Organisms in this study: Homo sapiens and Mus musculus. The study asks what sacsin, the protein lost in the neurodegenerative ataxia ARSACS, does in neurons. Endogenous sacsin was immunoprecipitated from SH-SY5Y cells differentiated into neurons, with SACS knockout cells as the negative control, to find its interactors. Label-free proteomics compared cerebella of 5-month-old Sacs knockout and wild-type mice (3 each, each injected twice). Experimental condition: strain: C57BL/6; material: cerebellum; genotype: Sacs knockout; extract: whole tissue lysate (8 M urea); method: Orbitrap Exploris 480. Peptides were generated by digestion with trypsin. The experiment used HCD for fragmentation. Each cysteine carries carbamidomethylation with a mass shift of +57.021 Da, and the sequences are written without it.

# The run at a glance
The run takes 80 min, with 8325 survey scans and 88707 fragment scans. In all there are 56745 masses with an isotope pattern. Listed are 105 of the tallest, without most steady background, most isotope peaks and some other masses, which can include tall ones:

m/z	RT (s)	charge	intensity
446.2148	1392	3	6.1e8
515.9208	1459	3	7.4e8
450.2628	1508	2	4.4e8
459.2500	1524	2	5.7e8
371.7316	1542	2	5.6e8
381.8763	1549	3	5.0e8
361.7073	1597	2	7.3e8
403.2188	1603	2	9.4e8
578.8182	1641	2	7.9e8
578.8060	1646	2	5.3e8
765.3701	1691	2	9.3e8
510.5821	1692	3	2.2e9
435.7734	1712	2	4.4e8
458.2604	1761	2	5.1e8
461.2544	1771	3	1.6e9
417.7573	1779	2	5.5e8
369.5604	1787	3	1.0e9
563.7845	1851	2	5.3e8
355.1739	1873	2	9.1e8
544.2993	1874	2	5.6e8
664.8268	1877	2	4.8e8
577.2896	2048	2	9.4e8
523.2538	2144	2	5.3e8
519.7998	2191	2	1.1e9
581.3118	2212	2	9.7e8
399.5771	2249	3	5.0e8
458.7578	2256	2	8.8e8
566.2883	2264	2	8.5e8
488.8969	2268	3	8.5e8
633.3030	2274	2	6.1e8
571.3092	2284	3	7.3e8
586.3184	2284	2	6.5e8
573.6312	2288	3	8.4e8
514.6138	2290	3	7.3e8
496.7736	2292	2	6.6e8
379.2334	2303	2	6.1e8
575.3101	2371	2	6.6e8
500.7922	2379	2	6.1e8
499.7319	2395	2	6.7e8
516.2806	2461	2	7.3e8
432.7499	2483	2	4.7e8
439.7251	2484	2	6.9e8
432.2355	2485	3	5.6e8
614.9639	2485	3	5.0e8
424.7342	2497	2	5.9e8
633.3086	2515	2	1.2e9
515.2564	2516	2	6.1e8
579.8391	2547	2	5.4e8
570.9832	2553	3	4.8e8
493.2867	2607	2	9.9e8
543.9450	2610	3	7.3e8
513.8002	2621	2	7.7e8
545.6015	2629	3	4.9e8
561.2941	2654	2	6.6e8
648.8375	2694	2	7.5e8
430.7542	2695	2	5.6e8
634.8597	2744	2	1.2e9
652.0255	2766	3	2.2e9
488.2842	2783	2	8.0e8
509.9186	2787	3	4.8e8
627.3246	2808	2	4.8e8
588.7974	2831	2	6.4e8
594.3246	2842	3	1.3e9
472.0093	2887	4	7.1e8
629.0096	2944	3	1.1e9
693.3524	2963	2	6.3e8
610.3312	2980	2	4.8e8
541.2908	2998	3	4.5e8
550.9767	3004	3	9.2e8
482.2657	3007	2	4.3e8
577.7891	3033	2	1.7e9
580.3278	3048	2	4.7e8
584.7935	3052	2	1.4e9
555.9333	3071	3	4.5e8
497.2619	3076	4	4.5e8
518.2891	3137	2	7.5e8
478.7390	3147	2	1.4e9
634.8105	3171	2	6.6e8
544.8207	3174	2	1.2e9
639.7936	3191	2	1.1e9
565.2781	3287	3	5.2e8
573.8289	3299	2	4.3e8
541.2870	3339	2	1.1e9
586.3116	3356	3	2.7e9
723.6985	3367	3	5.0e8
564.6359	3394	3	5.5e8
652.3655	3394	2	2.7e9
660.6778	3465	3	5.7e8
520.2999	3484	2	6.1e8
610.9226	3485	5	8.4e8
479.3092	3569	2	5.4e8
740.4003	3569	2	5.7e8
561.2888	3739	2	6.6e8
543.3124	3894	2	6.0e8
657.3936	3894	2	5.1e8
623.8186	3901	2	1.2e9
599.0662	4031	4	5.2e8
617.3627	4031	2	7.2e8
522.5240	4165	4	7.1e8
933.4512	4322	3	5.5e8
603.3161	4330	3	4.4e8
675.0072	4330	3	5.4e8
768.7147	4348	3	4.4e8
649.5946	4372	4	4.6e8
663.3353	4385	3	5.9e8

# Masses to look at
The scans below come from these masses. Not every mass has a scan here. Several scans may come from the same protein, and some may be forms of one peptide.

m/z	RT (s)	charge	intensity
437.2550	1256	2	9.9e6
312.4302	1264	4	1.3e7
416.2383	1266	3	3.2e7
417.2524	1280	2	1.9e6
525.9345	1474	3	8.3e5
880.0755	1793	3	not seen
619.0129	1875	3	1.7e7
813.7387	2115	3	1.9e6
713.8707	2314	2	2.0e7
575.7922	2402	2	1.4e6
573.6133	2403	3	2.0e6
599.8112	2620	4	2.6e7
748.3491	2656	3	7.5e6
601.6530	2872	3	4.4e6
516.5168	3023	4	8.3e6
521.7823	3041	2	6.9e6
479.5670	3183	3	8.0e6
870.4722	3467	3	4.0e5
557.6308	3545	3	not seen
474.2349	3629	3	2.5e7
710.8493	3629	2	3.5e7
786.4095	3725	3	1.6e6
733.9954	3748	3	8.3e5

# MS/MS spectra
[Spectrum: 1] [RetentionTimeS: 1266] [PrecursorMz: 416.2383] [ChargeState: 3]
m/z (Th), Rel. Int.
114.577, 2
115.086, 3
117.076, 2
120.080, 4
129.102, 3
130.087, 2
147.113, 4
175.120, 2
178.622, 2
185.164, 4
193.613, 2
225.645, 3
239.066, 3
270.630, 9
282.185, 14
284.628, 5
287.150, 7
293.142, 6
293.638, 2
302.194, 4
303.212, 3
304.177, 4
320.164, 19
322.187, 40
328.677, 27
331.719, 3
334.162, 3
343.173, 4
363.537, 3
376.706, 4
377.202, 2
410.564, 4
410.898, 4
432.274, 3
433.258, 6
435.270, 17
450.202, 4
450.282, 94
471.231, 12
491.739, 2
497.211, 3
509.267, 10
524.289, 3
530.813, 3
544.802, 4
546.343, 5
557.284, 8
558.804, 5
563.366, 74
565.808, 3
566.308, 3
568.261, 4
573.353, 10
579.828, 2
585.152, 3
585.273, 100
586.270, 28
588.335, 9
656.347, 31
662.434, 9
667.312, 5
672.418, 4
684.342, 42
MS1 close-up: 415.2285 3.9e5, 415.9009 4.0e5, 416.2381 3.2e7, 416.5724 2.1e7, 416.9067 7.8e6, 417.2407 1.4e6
Candidate: ADRAGNVIFRK (confidence 99%)
Peak assignments: y1 +K (147.11), y2 +R (303.21), y3 +F (450.28), y3++ (225.65), y4 +I (563.37), y4++ (282.19), y5 +V (662.43), y5++ (331.72), y10++ (588.34), b3 +ADR (343.17), b5 +AG (471.23), b6 +N (585.27), b6++ (293.14), b7 +V (684.34), y1-H2O (129.10), y1-NH3 (130.09), y3-H2O (432.27), y3-NH3 (433.26), y4-NH3 (546.34), y10-NH3++ (579.83), b6-NH3++ (284.63), b7-NH3 (667.31), b7-NH3++ (334.16), a7 (656.35), prec-NH3+++ (410.56), internal FR (304.18), immonium F (120.08), prec-NH3+++ iso1 (410.90)

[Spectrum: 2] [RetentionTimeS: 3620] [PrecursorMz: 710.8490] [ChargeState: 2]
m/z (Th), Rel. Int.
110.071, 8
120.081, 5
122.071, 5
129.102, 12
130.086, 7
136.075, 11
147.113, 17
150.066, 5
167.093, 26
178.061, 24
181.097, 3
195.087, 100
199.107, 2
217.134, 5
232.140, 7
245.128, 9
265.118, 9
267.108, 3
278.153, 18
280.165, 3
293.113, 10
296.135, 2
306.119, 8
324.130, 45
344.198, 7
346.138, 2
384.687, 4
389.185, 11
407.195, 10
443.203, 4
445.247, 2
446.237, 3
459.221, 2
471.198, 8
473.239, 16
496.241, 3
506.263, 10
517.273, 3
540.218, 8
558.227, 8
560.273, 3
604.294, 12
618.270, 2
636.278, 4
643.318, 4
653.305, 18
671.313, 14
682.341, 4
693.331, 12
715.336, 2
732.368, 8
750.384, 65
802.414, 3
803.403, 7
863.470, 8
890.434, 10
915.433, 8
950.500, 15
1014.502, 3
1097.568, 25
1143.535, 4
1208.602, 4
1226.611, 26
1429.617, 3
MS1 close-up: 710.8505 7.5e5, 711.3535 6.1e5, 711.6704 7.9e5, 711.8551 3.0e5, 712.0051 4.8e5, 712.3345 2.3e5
Candidate: GHEFSIPFVEMK (confidence 99%)
Peak assignments: y1 +K (147.11), y2 +M (278.15), y3 +E (407.20), y4 +V (506.26), y6 +PF (750.38), y7 +I (863.47), y8 +S (950.50), y9 +F (1097.57), y10 +E (1226.61), y11++ +H (682.34), b2 +GH (195.09), b3 +E (324.13), b4 +F (471.20), b5 +S (558.23), b6 +I (671.31), b7++ +P (384.69), b8 +F (915.43), b9 +V (1014.50), b10 +E (1143.54), y1-H2O (129.10), y1-NH3 (130.09), y3-H2O (389.19), y6-H2O (732.37), y10-H2O (1208.60), b3-H2O (306.12), b5-H2O (540.22), b6-H2O (653.31), a2 (167.09), a3 (296.14), a4 (443.20), a6 (643.32), internal PF-CO (217.13), internal PF (245.13), internal HE (267.11), internal PFV (344.20), internal FSIP (445.25), internal PFVE (473.24), immonium H (110.07), immonium F (120.08)
Further peaks fit a co-eluting peptide: EYIPTVFDNYSAQSAVDGR, 3+, precursor 711.34. Ions: y2 (232.14), b2 (293.11), y4 (446.24), y5 (517.27), b5 (604.29), y8 (803.40), y9 (890.43)

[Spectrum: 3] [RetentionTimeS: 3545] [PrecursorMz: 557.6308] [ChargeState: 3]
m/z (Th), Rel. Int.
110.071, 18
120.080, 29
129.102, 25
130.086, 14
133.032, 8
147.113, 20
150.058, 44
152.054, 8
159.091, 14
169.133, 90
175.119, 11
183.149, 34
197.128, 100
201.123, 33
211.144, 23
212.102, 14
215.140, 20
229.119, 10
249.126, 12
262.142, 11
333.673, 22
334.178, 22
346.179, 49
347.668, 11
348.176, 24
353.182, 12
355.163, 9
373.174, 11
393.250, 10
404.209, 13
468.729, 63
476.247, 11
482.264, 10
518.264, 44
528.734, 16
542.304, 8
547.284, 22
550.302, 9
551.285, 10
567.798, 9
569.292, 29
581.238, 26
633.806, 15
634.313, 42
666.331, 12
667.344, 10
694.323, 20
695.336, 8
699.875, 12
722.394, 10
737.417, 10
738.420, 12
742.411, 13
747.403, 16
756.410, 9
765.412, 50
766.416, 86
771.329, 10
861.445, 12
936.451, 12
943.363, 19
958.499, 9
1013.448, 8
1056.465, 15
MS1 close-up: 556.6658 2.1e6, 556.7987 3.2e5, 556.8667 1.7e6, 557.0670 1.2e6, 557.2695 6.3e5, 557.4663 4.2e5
Candidate: EIQVELPNLSATEAR as its M+1 isotope (confidence 90%)
Peak assignments: y1 +R (175.12), y4 +TEA (476.25), y5 +A (547.28), y6 +S (634.31), y7 +L (747.40), y8 +N (861.45), y9 +P (958.50), b3-H2O (353.18), a2 (215.14), prec-H2O+++ (551.29)

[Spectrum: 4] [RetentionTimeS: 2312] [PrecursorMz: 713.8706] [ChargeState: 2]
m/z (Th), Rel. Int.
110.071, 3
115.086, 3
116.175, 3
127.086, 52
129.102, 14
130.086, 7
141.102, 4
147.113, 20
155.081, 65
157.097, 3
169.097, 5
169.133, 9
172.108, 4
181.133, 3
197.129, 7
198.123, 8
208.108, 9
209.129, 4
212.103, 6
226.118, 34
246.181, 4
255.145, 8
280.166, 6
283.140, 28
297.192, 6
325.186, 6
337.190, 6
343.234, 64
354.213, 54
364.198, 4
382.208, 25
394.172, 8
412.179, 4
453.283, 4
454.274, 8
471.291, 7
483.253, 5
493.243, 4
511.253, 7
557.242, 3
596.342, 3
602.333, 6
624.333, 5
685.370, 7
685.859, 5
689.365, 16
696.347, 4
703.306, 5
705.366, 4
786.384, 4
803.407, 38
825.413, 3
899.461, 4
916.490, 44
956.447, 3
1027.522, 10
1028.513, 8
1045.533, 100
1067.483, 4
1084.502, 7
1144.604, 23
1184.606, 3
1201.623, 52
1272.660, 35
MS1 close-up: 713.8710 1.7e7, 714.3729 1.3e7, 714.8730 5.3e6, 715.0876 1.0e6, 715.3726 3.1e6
Candidate: GPAGVELNSMQPVK (confidence 99%)
Peak assignments: y1 +K (147.11), y2 +V (246.18), y3 +P (343.23), y4 +Q (471.29), y5 +M (602.33), y6 +S (689.37), y7 +N (803.41), y8 +L (916.49), y9 +E (1045.53), y10 +V (1144.60), y11 +G (1201.62), y12 +A (1272.66), b2 +GP (155.08), b3 +A (226.12), b4 +G (283.14), b5 +V (382.21), b6 +E (511.25), b7 +L (624.33), b9 +NS (825.41), b10 +M (956.45), b11 +Q (1084.50), y1-H2O (129.10), y1-NH3 (130.09), y4-H2O (453.28), y7-NH3 (786.38), y8-NH3 (899.46), y9-H2O (1027.52), y9-NH3 (1028.51), y11-NH3 (1184.61), b3-H2O (208.11), b5-H2O (364.20), b6-H2O (493.24), b11-NH3 (1067.48), a2 (127.09), a3 (198.12), a4 (255.15), a5 (354.21), a6 (483.25), a7 (596.34), internal PA-CO (141.10), internal GV (157.10), internal PA (169.10), internal PV-CO (169.13), internal PV (197.13), internal QPV (325.19)

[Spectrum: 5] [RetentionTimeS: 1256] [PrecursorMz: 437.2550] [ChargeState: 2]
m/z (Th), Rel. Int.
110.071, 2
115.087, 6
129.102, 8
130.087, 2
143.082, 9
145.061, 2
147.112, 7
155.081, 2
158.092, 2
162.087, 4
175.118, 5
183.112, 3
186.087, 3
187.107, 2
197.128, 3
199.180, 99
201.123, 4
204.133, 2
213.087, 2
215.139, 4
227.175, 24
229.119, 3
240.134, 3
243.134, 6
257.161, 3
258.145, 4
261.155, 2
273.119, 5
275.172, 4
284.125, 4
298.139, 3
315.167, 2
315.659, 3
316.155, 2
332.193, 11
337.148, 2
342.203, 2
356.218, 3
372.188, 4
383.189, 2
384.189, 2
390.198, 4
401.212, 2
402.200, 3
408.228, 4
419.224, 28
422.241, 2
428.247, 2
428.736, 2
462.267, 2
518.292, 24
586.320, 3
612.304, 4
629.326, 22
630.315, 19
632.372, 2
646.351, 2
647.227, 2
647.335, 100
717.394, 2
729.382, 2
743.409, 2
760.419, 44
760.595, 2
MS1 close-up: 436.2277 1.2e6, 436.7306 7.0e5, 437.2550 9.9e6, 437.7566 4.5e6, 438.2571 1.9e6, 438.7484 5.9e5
Candidate: IIEVSGQK (confidence 99%)
Peak assignments: y1 +K (147.11), y2 +Q (275.17), y3 +G (332.19), y4 +S (419.22), y5 +V (518.29), y6 +E (647.34), y7 +I (760.42), b2 +II (227.18), b3 +E (356.22), y1-H2O (129.10), y1-NH3 (130.09), y2-H2O (257.16), y2-NH3 (258.15), y3-NH3 (315.17), y4-H2O (401.21), y4-NH3 (402.20), y6-H2O (629.33), y6-NH3 (630.32), y6-NH3++ (315.66), a2 (199.18), prec-H2O++ (428.25), internal SG (145.06), internal GQ-CO (158.09), internal GQ (186.09), internal VS (187.11), internal EV-CO (201.12), internal IE-CO (215.14), internal EV (229.12), internal IE (243.13), internal SGQ (273.12), internal IEV (342.20), internal VSGQ (372.19)

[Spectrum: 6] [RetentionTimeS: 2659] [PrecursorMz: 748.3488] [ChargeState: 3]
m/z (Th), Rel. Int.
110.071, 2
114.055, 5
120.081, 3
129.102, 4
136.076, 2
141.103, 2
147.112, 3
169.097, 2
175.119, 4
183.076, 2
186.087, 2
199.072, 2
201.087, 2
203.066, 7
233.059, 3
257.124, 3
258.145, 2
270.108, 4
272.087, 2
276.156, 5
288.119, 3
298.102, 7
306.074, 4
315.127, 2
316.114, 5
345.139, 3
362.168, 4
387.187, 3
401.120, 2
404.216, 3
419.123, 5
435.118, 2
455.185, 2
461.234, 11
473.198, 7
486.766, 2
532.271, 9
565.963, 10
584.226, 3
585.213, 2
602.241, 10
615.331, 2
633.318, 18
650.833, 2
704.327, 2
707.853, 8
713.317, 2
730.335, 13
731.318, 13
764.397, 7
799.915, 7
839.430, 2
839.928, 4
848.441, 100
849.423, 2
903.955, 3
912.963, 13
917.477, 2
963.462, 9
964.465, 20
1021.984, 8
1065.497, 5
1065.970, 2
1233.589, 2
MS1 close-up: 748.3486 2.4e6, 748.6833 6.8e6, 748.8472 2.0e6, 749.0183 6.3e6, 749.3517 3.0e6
Candidate: no reliable match

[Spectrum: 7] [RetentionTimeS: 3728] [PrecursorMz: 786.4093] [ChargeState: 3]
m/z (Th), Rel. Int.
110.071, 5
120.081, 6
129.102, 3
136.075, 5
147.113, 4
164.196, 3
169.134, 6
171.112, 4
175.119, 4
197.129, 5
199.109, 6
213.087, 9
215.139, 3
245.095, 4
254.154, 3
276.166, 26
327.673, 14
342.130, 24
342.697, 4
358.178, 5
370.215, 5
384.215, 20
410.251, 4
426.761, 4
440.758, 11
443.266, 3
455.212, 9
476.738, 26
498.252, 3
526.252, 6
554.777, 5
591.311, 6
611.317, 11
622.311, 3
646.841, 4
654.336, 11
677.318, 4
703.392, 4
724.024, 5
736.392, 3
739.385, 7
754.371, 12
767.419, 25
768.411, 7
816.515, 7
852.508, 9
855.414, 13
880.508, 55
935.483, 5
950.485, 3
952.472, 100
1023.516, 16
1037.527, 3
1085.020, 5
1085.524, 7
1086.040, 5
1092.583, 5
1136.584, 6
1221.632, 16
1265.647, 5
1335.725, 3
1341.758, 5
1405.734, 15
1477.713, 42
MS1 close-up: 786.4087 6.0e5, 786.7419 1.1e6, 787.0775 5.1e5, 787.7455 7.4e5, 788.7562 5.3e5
Candidate: GRPVPM[+15.9949]LIPDELAPTYSLDTR (confidence 99%)
Peak assignments: y1 +R (175.12), y2 +T (276.17), y5 +SLD (591.31), y6 +Y (754.37), y7 +T (855.41), y8 +P (952.47), y8++ (476.74), y9 +A (1023.52), y10 +L (1136.58), y11 +E (1265.65), y13 +PD (1477.71), b4 (410.25), b5++ +P (254.15), b6 +M[+15.9949] (654.34), b6++ (327.67), b7 +L (767.42), b7++ (384.22), b8 +I (880.51), b8++ (440.76), b10 +PD (1092.58), b11 +E (1221.63), b11++ (611.32), b13 +LA (1405.73), b13-CH4SO (1341.76), a8 (852.51), internal PV-CO (169.13), internal PT-CO (171.11), internal PV (197.13), internal PT (199.11), internal PD (213.09), internal PM[+15.9949] (245.10), internal PDE (342.13), internal PM[+15.9949]L (358.18), internal IPDE (455.21), internal PDELA (526.25), immonium Y (136.08)

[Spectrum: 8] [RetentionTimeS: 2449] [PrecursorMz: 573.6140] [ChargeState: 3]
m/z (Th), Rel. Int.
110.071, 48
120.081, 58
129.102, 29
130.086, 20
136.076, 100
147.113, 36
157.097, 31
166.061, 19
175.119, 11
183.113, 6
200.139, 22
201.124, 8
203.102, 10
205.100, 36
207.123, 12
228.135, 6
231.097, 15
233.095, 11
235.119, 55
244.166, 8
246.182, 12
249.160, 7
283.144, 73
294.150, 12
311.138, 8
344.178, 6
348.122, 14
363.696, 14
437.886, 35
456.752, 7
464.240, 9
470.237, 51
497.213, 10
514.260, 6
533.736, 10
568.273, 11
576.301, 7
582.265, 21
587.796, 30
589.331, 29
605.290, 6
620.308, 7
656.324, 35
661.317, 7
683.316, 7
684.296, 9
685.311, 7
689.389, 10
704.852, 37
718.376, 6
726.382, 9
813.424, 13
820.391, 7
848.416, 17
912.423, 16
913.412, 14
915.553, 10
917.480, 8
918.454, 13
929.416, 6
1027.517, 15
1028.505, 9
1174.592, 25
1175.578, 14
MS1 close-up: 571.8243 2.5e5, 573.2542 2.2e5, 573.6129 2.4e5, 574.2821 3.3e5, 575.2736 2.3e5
Candidate: KACFVADNKEM[+15.9949]YVK (confidence 90%)
Peak assignments: y1 +K (147.11), y2 +V (246.18), y5 +EM[+15.9949]Y (685.31), y6 +K (813.42), y7++ +N (464.24), b2 +KA (200.14), y1-H2O (129.10), y1-NH3 (130.09), b2-NH3 (183.11), immonium F (120.08), immonium Y (136.08)

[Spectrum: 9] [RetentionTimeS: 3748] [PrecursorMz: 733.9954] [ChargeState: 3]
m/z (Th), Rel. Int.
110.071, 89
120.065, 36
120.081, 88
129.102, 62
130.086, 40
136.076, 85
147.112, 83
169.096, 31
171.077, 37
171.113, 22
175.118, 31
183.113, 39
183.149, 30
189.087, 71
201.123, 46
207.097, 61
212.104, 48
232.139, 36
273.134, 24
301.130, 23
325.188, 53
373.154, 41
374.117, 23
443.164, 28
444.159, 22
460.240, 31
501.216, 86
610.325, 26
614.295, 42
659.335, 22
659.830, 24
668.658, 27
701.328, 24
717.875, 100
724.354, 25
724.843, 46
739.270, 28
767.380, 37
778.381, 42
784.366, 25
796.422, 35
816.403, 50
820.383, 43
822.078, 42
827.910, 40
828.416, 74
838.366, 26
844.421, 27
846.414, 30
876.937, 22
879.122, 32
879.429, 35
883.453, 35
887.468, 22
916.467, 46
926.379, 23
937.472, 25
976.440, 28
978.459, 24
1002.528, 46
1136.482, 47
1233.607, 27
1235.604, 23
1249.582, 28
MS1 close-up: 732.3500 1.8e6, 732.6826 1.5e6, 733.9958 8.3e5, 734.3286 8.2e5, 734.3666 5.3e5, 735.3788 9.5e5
Candidate: STGCDFAVSPNLMPM[+15.9949]QQIST (confidence 85%)
Peak assignments: y1 +T (120.07), y2 +S (207.10), y7 (820.38), b2 +ST (189.09), b7 (739.27), y6-CH4SO (659.34), b2-H2O (171.08), immonium F (120.08)

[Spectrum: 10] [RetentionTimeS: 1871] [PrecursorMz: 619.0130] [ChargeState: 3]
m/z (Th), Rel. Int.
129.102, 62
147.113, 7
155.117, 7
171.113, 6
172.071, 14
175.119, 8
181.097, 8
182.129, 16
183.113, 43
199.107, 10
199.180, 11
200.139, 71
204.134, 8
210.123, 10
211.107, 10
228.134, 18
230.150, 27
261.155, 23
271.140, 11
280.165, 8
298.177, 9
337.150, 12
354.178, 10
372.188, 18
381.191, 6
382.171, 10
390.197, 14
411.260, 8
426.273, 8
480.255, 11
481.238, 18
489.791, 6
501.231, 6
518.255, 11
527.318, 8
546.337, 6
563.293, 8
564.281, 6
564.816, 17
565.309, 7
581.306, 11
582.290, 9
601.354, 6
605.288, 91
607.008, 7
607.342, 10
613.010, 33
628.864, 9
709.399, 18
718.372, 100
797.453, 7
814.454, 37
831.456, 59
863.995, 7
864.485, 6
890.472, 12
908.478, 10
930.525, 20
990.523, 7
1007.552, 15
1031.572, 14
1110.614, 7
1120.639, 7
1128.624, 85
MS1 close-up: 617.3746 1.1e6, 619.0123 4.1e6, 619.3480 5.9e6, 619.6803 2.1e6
Candidate: QVGNVTKPTVIISQEGGK (confidence 99%)
Peak assignments: y1 +K (147.11), y2 +G (204.13), y3 +G (261.16), y4 +E (390.20), y5 +Q (518.26), y6 +S (605.29), y7 +I (718.37), y8 +I (831.46), y9 +V (930.53), y10 +T (1031.57), y11 +P (1128.62), y11++ (564.82), y12++ +K (628.86), y16++ (814.45), y17++ +V (864.00), b2 +QV (228.13), y1-H2O (129.10), y4-H2O (372.19), y5-NH3 (501.23), y11-H2O (1110.61), b2-H2O (210.12), b2-NH3 (211.11), b4-H2O (381.19), b4-NH3 (382.17), b5-H2O (480.26), b5-NH3 (481.24), b6-H2O (581.31), b6-NH3 (582.29), b7-H2O (709.40), b9-NH3 (908.48), b10-NH3 (1007.55), b11-NH3 (1120.64), a2 (200.14), prec-H2O+++ (613.01), internal PT-CO (171.11), internal GN (172.07), internal PT-H2O (181.10), internal PT (199.11), internal TK (230.15), internal VGN (271.14), internal PTV-H2O (280.17), internal PTV (298.18), internal PTVI (411.26), internal VTKP (426.27)

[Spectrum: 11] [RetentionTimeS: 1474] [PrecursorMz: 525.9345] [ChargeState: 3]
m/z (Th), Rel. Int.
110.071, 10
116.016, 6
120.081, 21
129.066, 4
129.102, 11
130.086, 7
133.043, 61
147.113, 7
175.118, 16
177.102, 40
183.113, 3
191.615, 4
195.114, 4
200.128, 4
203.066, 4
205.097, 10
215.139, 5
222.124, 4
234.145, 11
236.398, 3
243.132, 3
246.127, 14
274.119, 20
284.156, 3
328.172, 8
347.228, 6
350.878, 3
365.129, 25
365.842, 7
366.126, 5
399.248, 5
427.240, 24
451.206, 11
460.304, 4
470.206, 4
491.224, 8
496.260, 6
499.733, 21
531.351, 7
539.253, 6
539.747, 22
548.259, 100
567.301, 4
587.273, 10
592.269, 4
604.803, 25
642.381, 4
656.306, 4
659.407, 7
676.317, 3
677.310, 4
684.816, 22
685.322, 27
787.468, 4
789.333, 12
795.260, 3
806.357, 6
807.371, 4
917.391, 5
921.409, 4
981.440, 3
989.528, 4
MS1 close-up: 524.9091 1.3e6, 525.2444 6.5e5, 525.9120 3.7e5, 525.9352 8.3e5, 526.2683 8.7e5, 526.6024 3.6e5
Candidate: RNGVCSDQQALLSK (confidence 99%)
Peak assignments: y1 +K (147.11), y2 +S (234.15), y3 +L (347.23), y5 +AL (531.35), y6 +Q (659.41), y7 +Q (787.47), y9 +SD (989.53), b3 +RNG (328.17), b4 +V (427.24), b5 +C (587.27), b7 +SD (789.33), b8 +Q (917.39), y1-H2O (129.10), y1-NH3 (130.09), y6-NH3 (642.38), a4 (399.25), immonium C(cam) (133.04)

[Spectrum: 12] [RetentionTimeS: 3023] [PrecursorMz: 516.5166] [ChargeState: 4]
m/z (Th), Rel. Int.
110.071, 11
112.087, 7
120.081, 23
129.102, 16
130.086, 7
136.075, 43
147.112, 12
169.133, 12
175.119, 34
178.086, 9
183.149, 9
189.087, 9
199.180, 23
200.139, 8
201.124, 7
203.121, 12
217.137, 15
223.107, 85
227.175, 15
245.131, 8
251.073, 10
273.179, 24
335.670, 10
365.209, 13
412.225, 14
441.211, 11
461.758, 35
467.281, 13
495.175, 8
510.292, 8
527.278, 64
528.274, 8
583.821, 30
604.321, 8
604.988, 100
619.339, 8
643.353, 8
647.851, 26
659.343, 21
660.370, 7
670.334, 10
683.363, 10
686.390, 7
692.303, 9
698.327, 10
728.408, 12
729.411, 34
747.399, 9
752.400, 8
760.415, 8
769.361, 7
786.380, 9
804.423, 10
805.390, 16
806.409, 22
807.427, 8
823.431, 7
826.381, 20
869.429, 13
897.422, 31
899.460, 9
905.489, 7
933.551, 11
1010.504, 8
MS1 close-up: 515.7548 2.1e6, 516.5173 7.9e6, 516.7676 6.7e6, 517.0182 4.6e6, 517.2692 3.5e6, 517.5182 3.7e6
Candidate: SYYRGAAGALMVYDITRR (confidence 99%)
Peak assignments: y1 +R (175.12), y4++ +ITR (273.18), y6++ +YD (412.23), y7++ +V (461.76), y8++ +M (527.28), y9++ +L (583.82), y10++ +A (619.34), y11++ +G (647.85), y12++ +A (683.36), y14++ +GA (747.40), y16+++ +YR (604.99), y17+++ +Y (659.34), b6 (698.33), b7 +A (769.36), b8 +G (826.38), b9 +A (897.42), b10 +L (1010.50), y5-NH3 (643.35), y6-NH3 (806.41), y7-NH3 (905.49), a2 (223.11), a6 (670.33), a9 (869.43), internal LM-CO (217.14), internal LM (245.13), immonium R-NH3 (112.09), immonium Y (136.08)

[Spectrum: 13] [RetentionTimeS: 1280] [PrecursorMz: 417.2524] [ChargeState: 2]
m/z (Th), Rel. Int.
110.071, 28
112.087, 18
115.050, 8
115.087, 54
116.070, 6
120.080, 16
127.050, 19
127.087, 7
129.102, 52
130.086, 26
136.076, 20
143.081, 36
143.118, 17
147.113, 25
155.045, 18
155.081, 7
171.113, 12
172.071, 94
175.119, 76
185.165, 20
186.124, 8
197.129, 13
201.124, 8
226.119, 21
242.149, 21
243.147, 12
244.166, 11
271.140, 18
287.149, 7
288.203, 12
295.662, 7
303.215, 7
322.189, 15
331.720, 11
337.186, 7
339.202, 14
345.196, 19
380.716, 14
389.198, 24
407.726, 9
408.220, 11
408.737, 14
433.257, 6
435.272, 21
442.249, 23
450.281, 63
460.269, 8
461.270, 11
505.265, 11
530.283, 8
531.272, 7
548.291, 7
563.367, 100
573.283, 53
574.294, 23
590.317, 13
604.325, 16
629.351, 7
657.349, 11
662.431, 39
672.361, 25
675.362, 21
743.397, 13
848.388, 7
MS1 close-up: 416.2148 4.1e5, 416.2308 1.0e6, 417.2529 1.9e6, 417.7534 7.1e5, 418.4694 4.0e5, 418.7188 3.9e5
Relative to scan 1, the neutral mass is about 413.20 Da lighter. Recurring here: scan 1's y1, y2, y3, y4, y5 and y5++. Shifted by that mass: scan 1's b6 to 172.07 (b2 here), b7 to 271.14 (b3 here).
Candidate: GNVIFRK (confidence 98%)
Peak assignments: y1 +K (147.11), y2 +R (303.22), y3 +F (450.28), y4 +I (563.37), y5 +V (662.43), y5++ (331.72), b2 +GN (172.07), b3 +V (271.14), y1-H2O (129.10), y1-NH3 (130.09), y3-NH3 (433.26), b2-NH3 (155.05), a3 (243.15), prec-NH3++ (408.74), immonium R-NH3 (112.09), immonium F (120.08)

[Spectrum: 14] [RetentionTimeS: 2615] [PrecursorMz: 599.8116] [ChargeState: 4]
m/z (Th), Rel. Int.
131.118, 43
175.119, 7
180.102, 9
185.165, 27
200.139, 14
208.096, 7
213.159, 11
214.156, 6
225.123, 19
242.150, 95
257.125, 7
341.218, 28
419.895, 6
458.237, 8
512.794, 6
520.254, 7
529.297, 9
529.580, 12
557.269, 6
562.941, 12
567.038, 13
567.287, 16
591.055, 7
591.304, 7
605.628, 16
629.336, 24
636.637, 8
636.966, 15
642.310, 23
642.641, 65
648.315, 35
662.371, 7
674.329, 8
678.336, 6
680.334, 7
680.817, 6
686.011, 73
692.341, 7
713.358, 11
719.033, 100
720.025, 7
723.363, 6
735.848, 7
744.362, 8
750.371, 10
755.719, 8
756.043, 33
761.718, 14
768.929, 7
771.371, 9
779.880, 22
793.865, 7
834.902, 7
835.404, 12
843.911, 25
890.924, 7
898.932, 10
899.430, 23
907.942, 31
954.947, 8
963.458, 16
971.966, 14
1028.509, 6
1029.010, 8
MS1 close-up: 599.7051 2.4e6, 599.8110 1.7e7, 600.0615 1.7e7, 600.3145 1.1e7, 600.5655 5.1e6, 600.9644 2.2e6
Candidate: IQVLQQQADDAEERAERLQR (confidence 99%)
Peak assignments: y1 +R (175.12), y8++ (529.30), y10++ +AE (629.34), y10+++ (419.90), y11+++ +D (458.24), y12++ +D (744.36), y13++ +A (779.88), y13+++ (520.25), y14++ +Q (843.91), y14+++ (562.94), y15++ +Q (907.94), y15+++ (605.63), y16++ +Q (971.97), y16+++ (648.32), y17++ +L (1028.51), y17+++ (686.01), y18+++ +V (719.03), y19+++ +Q (761.72), b2 +IQ (242.15), b3 +V (341.22), y11-NH3++ (678.34), y12-NH3++ (735.85), y13-NH3++ (771.37), y14-H2O++ (834.90), y14-NH3++ (835.40), y15-H2O++ (898.93), y15-NH3++ (899.43), y16-NH3++ (963.46), b2-NH3 (225.12), a2 (214.16), internal VL-CO (185.17), internal VL (213.16), internal QQ (257.13), y17++ iso1 (1029.01)

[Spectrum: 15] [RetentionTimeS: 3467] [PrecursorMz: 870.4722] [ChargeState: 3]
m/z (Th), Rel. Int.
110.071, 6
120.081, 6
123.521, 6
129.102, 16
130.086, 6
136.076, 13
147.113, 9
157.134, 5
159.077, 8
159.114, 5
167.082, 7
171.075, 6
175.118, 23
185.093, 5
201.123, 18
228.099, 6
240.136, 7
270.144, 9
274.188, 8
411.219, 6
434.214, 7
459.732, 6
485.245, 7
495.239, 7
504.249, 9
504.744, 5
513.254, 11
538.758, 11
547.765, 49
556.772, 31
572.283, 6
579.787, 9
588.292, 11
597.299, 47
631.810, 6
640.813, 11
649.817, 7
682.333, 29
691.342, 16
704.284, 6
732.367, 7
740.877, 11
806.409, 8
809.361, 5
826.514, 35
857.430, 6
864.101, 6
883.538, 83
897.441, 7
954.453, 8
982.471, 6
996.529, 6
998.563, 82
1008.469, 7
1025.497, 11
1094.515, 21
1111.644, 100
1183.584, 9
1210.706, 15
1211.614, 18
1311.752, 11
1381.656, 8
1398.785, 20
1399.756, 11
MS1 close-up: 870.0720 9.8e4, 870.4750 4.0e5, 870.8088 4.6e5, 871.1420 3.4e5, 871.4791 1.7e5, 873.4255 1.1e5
Candidate: EQARSPPTSASVSTVIDGPTQILVR (confidence 90%)
Peak assignments: y1 +R (175.12), y2 +V (274.19), y7 (826.51), y8 +G (883.54), y9 +D (998.56), y10 +I (1111.64), y11 +V (1210.71), y12 +T (1311.75), y13 +S (1398.79), b4 (485.25), b5 +S (572.28), b8++ +PPT (434.21), b9 +S (954.45), b10 +A (1025.50), b10++ (513.25), b11++ +S (556.77), b12 +V (1211.61), b13++ +S (649.82), b16++ +TVI (806.41), b10-NH3 (1008.47), b10-H2O++ (504.25), b10-NH3++ (504.74), b11-H2O (1094.52), b11-H2O++ (547.77), b12-H2O++ (597.30), b13-H2O++ (640.81), b14-H2O (1381.66), b14-H2O++ (691.34), b15-H2O++ (740.88), b20-H2O++ (982.47), internal SA (159.08), internal SP-H2O (167.08), internal SP (185.09), internal TV (201.12)

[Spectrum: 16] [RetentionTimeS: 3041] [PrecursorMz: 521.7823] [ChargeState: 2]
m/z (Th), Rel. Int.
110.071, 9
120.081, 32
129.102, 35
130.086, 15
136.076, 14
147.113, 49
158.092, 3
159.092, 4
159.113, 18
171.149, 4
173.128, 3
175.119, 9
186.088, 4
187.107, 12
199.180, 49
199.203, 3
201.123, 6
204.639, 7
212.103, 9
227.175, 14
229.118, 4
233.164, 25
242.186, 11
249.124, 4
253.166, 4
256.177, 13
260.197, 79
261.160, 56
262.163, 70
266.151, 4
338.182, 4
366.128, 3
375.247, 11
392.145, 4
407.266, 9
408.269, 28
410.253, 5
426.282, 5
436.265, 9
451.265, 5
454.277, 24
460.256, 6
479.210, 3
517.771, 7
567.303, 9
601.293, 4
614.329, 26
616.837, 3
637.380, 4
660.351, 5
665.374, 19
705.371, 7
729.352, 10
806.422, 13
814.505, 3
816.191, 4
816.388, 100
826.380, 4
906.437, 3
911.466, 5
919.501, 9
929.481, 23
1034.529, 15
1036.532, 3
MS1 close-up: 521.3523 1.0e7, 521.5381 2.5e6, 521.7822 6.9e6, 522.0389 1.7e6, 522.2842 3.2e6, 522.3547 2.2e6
Candidate: LLSDYLYR (confidence 99%)
Peak assignments: y1 +R (175.12), y2 +Y (338.18), y3 +L (451.27), y4 +Y (614.33), y5 +D (729.35), y6 +S (816.39), y7 +L (929.48), b2 +LL (227.18), y1-NH3 (158.09), y7-H2O (911.47), a2 (199.18), internal SDY (366.13), internal LSDY (479.21), immonium Y (136.08)

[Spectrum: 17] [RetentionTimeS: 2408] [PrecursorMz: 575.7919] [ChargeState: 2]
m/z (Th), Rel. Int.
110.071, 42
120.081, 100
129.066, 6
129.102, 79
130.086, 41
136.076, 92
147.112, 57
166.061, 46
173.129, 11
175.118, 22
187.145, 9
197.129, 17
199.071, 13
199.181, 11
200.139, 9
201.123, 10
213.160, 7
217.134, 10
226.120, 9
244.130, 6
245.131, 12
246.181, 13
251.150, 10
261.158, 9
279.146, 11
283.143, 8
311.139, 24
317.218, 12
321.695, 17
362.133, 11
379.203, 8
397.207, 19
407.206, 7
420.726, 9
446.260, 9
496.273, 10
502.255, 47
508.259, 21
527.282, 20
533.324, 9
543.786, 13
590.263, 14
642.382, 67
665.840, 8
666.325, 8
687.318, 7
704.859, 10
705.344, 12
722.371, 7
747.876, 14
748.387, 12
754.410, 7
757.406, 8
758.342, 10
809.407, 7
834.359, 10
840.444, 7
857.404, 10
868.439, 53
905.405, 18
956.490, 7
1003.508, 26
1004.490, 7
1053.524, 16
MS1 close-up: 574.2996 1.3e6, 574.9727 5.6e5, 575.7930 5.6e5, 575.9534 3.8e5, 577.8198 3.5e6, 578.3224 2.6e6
Candidate: FYT[-18.0106]DPVEAVK (confidence 85%)
Peak assignments: y1 +K (147.11), y2 +V (246.18), y3 +A (317.22), y4 +E (446.26), y6 +PV (642.38), y6++ (321.70), y7 +D (757.41), y7++ (379.20), y8 +T[-18.0106] (840.44), y8++ (420.73), y9 +Y (1003.51), y9++ (502.26), b2 +FY (311.14), b7 (834.36), b8 +A (905.41), y1-H2O (129.10), y1-NH3 (130.09), b6-H2O (687.32), a2 (283.14), internal PV (197.13), internal T[-18.0106]D (199.07), internal YT[-18.0106]D (362.13), internal PVEA (397.21), internal PVEAV (496.27), immonium F (120.08), immonium Y (136.08)

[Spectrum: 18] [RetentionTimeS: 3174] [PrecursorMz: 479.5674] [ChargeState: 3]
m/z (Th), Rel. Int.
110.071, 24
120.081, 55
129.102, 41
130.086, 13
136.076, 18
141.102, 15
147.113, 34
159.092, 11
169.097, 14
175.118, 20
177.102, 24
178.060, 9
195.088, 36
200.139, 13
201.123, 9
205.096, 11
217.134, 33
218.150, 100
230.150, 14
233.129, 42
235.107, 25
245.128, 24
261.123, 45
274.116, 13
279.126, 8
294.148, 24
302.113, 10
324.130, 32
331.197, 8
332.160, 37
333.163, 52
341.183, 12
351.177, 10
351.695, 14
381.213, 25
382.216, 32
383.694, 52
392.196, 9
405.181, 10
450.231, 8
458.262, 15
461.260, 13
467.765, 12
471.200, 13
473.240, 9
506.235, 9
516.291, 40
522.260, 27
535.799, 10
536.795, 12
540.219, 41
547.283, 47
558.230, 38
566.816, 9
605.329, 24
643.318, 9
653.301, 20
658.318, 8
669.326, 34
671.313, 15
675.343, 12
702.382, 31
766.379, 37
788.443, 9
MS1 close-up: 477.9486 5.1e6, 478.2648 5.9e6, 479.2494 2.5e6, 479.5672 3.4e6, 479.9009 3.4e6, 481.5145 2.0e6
Against scan 2, the neutral mass is about 16.00 Da heavier. The peaks in common include that scan's b2, b3, b4, b5, b6 and y1. Moved by the same mass: that scan's y2 to 294.15, y4 to 522.26, y6 to 766.38.
Candidate: GHEFSIPFVEM[+15.9949]K (confidence 99%)
Peak assignments: y1 +K (147.11), y2 +M[+15.9949] (294.15), y4 +VE (522.26), y5 +F (669.33), y6 +P (766.38), y6++ (383.69), b2 +GH (195.09), b3 +E (324.13), b4 +F (471.20), b5 +S (558.23), b6 +I (671.31), y1-H2O (129.10), y1-NH3 (130.09), y2-CH4SO (230.15), y3-H2O (405.18), y4-CH4SO (458.26), y5-CH4SO (605.33), y6-CH4SO (702.38), y6-CH4SO++ (351.70), b5-H2O (540.22), b6-H2O (653.30), a6 (643.32), internal PFVE (473.24), immonium H (110.07), immonium F (120.08)

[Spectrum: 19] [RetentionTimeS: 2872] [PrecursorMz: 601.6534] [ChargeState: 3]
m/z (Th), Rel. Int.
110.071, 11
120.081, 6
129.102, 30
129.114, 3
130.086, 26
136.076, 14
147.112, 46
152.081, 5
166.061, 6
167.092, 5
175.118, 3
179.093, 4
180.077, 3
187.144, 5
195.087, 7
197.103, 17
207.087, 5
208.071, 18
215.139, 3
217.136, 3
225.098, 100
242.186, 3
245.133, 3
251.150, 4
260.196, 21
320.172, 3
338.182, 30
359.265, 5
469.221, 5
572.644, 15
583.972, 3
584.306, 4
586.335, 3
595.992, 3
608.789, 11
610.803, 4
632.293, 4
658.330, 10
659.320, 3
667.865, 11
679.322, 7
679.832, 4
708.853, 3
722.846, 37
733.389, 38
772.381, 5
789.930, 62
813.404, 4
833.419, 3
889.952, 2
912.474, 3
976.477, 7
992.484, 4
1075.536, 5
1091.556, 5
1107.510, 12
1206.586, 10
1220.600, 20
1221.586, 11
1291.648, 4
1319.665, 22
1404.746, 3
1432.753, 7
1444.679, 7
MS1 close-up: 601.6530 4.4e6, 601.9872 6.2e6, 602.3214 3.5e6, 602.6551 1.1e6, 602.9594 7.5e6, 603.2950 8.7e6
Candidate: SHLMYAVREEVEVLK (confidence 99%)
Peak assignments: y1 +K (147.11), y2 +L (260.20), y3 +V (359.27), y10++ (586.34), y11++ +Y (667.87), y12++ +M (733.39), y13++ +L (789.93), y14+++ +H (572.64), b2 +SH (225.10), b3 +L (338.18), b4 +M (469.22), b10++ (608.79), b11++ +V (658.33), b12 +E (1444.68), b12++ (722.85), b13++ +V (772.38), y1-H2O (129.10), y1-NH3 (130.09), y2-H2O (242.19), b2-H2O (207.09), b3-H2O (320.17), a2 (197.10), internal LM-CO (217.14), internal LM (245.13), internal HL (251.15), immonium H (110.07), immonium R (129.11), immonium Y (136.08)

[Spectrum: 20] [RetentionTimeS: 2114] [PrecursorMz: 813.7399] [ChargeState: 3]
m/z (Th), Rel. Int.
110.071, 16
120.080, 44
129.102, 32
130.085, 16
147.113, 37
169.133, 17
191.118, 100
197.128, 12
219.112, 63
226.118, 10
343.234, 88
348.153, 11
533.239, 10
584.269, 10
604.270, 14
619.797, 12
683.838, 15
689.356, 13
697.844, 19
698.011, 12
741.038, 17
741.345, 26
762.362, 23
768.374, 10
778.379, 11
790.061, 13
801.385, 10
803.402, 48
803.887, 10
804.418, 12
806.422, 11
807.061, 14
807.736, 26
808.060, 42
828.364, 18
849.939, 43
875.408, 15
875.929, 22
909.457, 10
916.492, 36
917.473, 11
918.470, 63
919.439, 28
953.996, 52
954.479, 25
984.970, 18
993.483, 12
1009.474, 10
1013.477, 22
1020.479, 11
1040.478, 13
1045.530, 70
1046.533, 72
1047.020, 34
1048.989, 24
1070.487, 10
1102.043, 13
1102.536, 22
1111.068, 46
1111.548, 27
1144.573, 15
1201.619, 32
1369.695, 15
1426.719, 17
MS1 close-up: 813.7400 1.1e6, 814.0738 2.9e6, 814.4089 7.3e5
Compared with scan 4, the neutral mass is about 1012.47 Da heavier. Recurring here: that scan's y1, y3, y6, y7, y8, y9 and y11.
Candidate: AFEGQAHSGKGPAGVELNSMQPVK (confidence 99%)
Peak assignments: y1 +K (147.11), y3 +PV (343.23), y6 +SMQ (689.36), y7 +N (803.40), y8 +L (916.49), y9 +E (1045.53), y11 +GV (1201.62), y13 +PA (1369.70), y14 +G (1426.72), y16++ +GK (806.42), y17++ +S (849.94), y18++ +H (918.47), y19++ +A (954.00), y21++ +GQ (1046.53), y22++ +E (1111.07), y22+++ (741.04), y23+++ +F (790.06), b2 +AF (219.11), b3 +E (348.15), b5 +GQ (533.24), b6 +A (604.27), b7 +H (741.35), b8 +S (828.36), b10 +GK (1013.48), b11 +G (1070.49), b12++ +P (584.27), b13++ +A (619.80), b15++ +GV (697.84), b16++ +E (762.36), b18++ +LN (875.93), b19++ +S (919.44), b20++ +M (984.97), b21++ +Q (1048.99), y1-H2O (129.10), y1-NH3 (130.09), y18-H2O++ (909.46), y22-H2O++ (1102.04), y22-NH3++ (1102.54), b21-NH3++ (1040.48), a2 (191.12), prec-H2O+++ (807.74), prec-NH3+++ (808.06), internal PV-CO (169.13), internal PV (197.13), internal QP (226.12), immonium H (110.07), immonium F (120.08)

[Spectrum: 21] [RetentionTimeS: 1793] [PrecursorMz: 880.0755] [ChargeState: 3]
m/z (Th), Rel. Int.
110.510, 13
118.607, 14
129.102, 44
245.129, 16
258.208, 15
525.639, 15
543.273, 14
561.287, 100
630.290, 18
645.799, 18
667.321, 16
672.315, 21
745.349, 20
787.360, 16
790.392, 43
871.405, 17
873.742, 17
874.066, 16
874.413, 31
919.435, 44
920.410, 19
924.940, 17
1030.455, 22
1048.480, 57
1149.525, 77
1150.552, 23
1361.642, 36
Candidate: KKPFMLDEEGDAQTEETQPSETK (confidence 90%)
Peak assignments: y5 (561.29), y7 +TQ (790.39), y8 +E (919.44), y9 +E (1048.48), y10 +T (1149.53), b2++ +KK (129.10), b11++ (645.80), b12 +A (1361.64), b13++ +Q (745.35), y5-H2O (543.27), y6-NH3 (672.32), y9-H2O (1030.46), y11-H2O++ (630.29), b14-NH3++ (787.36), prec-H2O+++ (874.07), prec-NH3+++ (874.41), internal PF (245.13)

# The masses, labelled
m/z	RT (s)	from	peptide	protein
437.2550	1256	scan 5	IIEVSGQK	Rab14
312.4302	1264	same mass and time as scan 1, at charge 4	ADRAGNVIFRK	Oxct1
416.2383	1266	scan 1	ADRAGNVIFRK	Oxct1
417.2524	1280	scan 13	GNVIFRK	Oxct1
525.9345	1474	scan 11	RNGVCSDQQALLSK	Etnppl
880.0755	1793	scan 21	KKPFMLDEEGDAQTEETQPSETK	Eif2s2
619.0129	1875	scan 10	QVGNVTKPTVIISQEGGK	Fabp7
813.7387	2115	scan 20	AFEGQAHSGKGPAGVELNSMQPVK	Slc2a3
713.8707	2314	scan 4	GPAGVELNSMQPVK	Slc2a3
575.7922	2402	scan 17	FYT[-18.0106]DPVEAVK	Oxct1
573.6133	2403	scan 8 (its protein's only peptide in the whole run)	KACFVADNKEM[+15.9949]YVK	MYH13 (rests on one peptide)
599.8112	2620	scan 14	IQVLQQQADDAEERAERLQR	Tpm3
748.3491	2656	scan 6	unknown	-
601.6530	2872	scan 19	SHLMYAVREEVEVLK	Tsc22d1 (or a close relative)
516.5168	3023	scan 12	SYYRGAAGALMVYDITRR	Rab14
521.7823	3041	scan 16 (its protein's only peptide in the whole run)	LLSDYLYR	Rnf123 (rests on one peptide)
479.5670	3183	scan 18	GHEFSIPFVEM[+15.9949]K	Tnr
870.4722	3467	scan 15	EQARSPPTSASVSTVIDGPTQILVR	Tnr
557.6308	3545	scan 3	EIQVELPNLSATEAR as its M+1 isotope	Etnppl
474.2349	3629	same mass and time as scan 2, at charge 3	GHEFSIPFVEMK	Tnr
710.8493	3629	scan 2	GHEFSIPFVEMK	Tnr
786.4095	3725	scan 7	GRPVPM[+15.9949]LIPDELAPTYSLDTR	Eml2
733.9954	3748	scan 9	STGCDFAVSPNLMPM[+15.9949]QQIST	Oxct1

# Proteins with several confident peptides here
- Scans 1, 9, 13 and 17: 4 peptides of Succinyl-CoA:3-ketoacid coenzyme A transferase 1, mitochondrial (Oxct1, Q9D0K2). These scans cover residues 42-51, 215-225 and 501-520 of its 520 residues.
- Scans 2, 15 and 18: 2 peptides of Tenascin-R (Tnr, Q8BYI9). These scans cover residues 489-513 and 1328-1339 of its 1358 residues.
- Scans 3 and 11: 2 peptides of Ethanolamine-phosphate phospho-lyase (Etnppl, Q8BWU8). These scans cover residues 461-475 and 482-495 of its 499 residues.
- Scans 4 and 20: 2 peptides of Solute carrier family 2, facilitated glucose transporter member 3 (Slc2a3, P32037). These scans cover residues 464-487 of its 493 residues.
- Scans 5 and 12: 2 peptides of Ras-related protein Rab-14 (Rab14, Q91V41). These scans cover residues 52-59 and 79-96 of its 215 residues.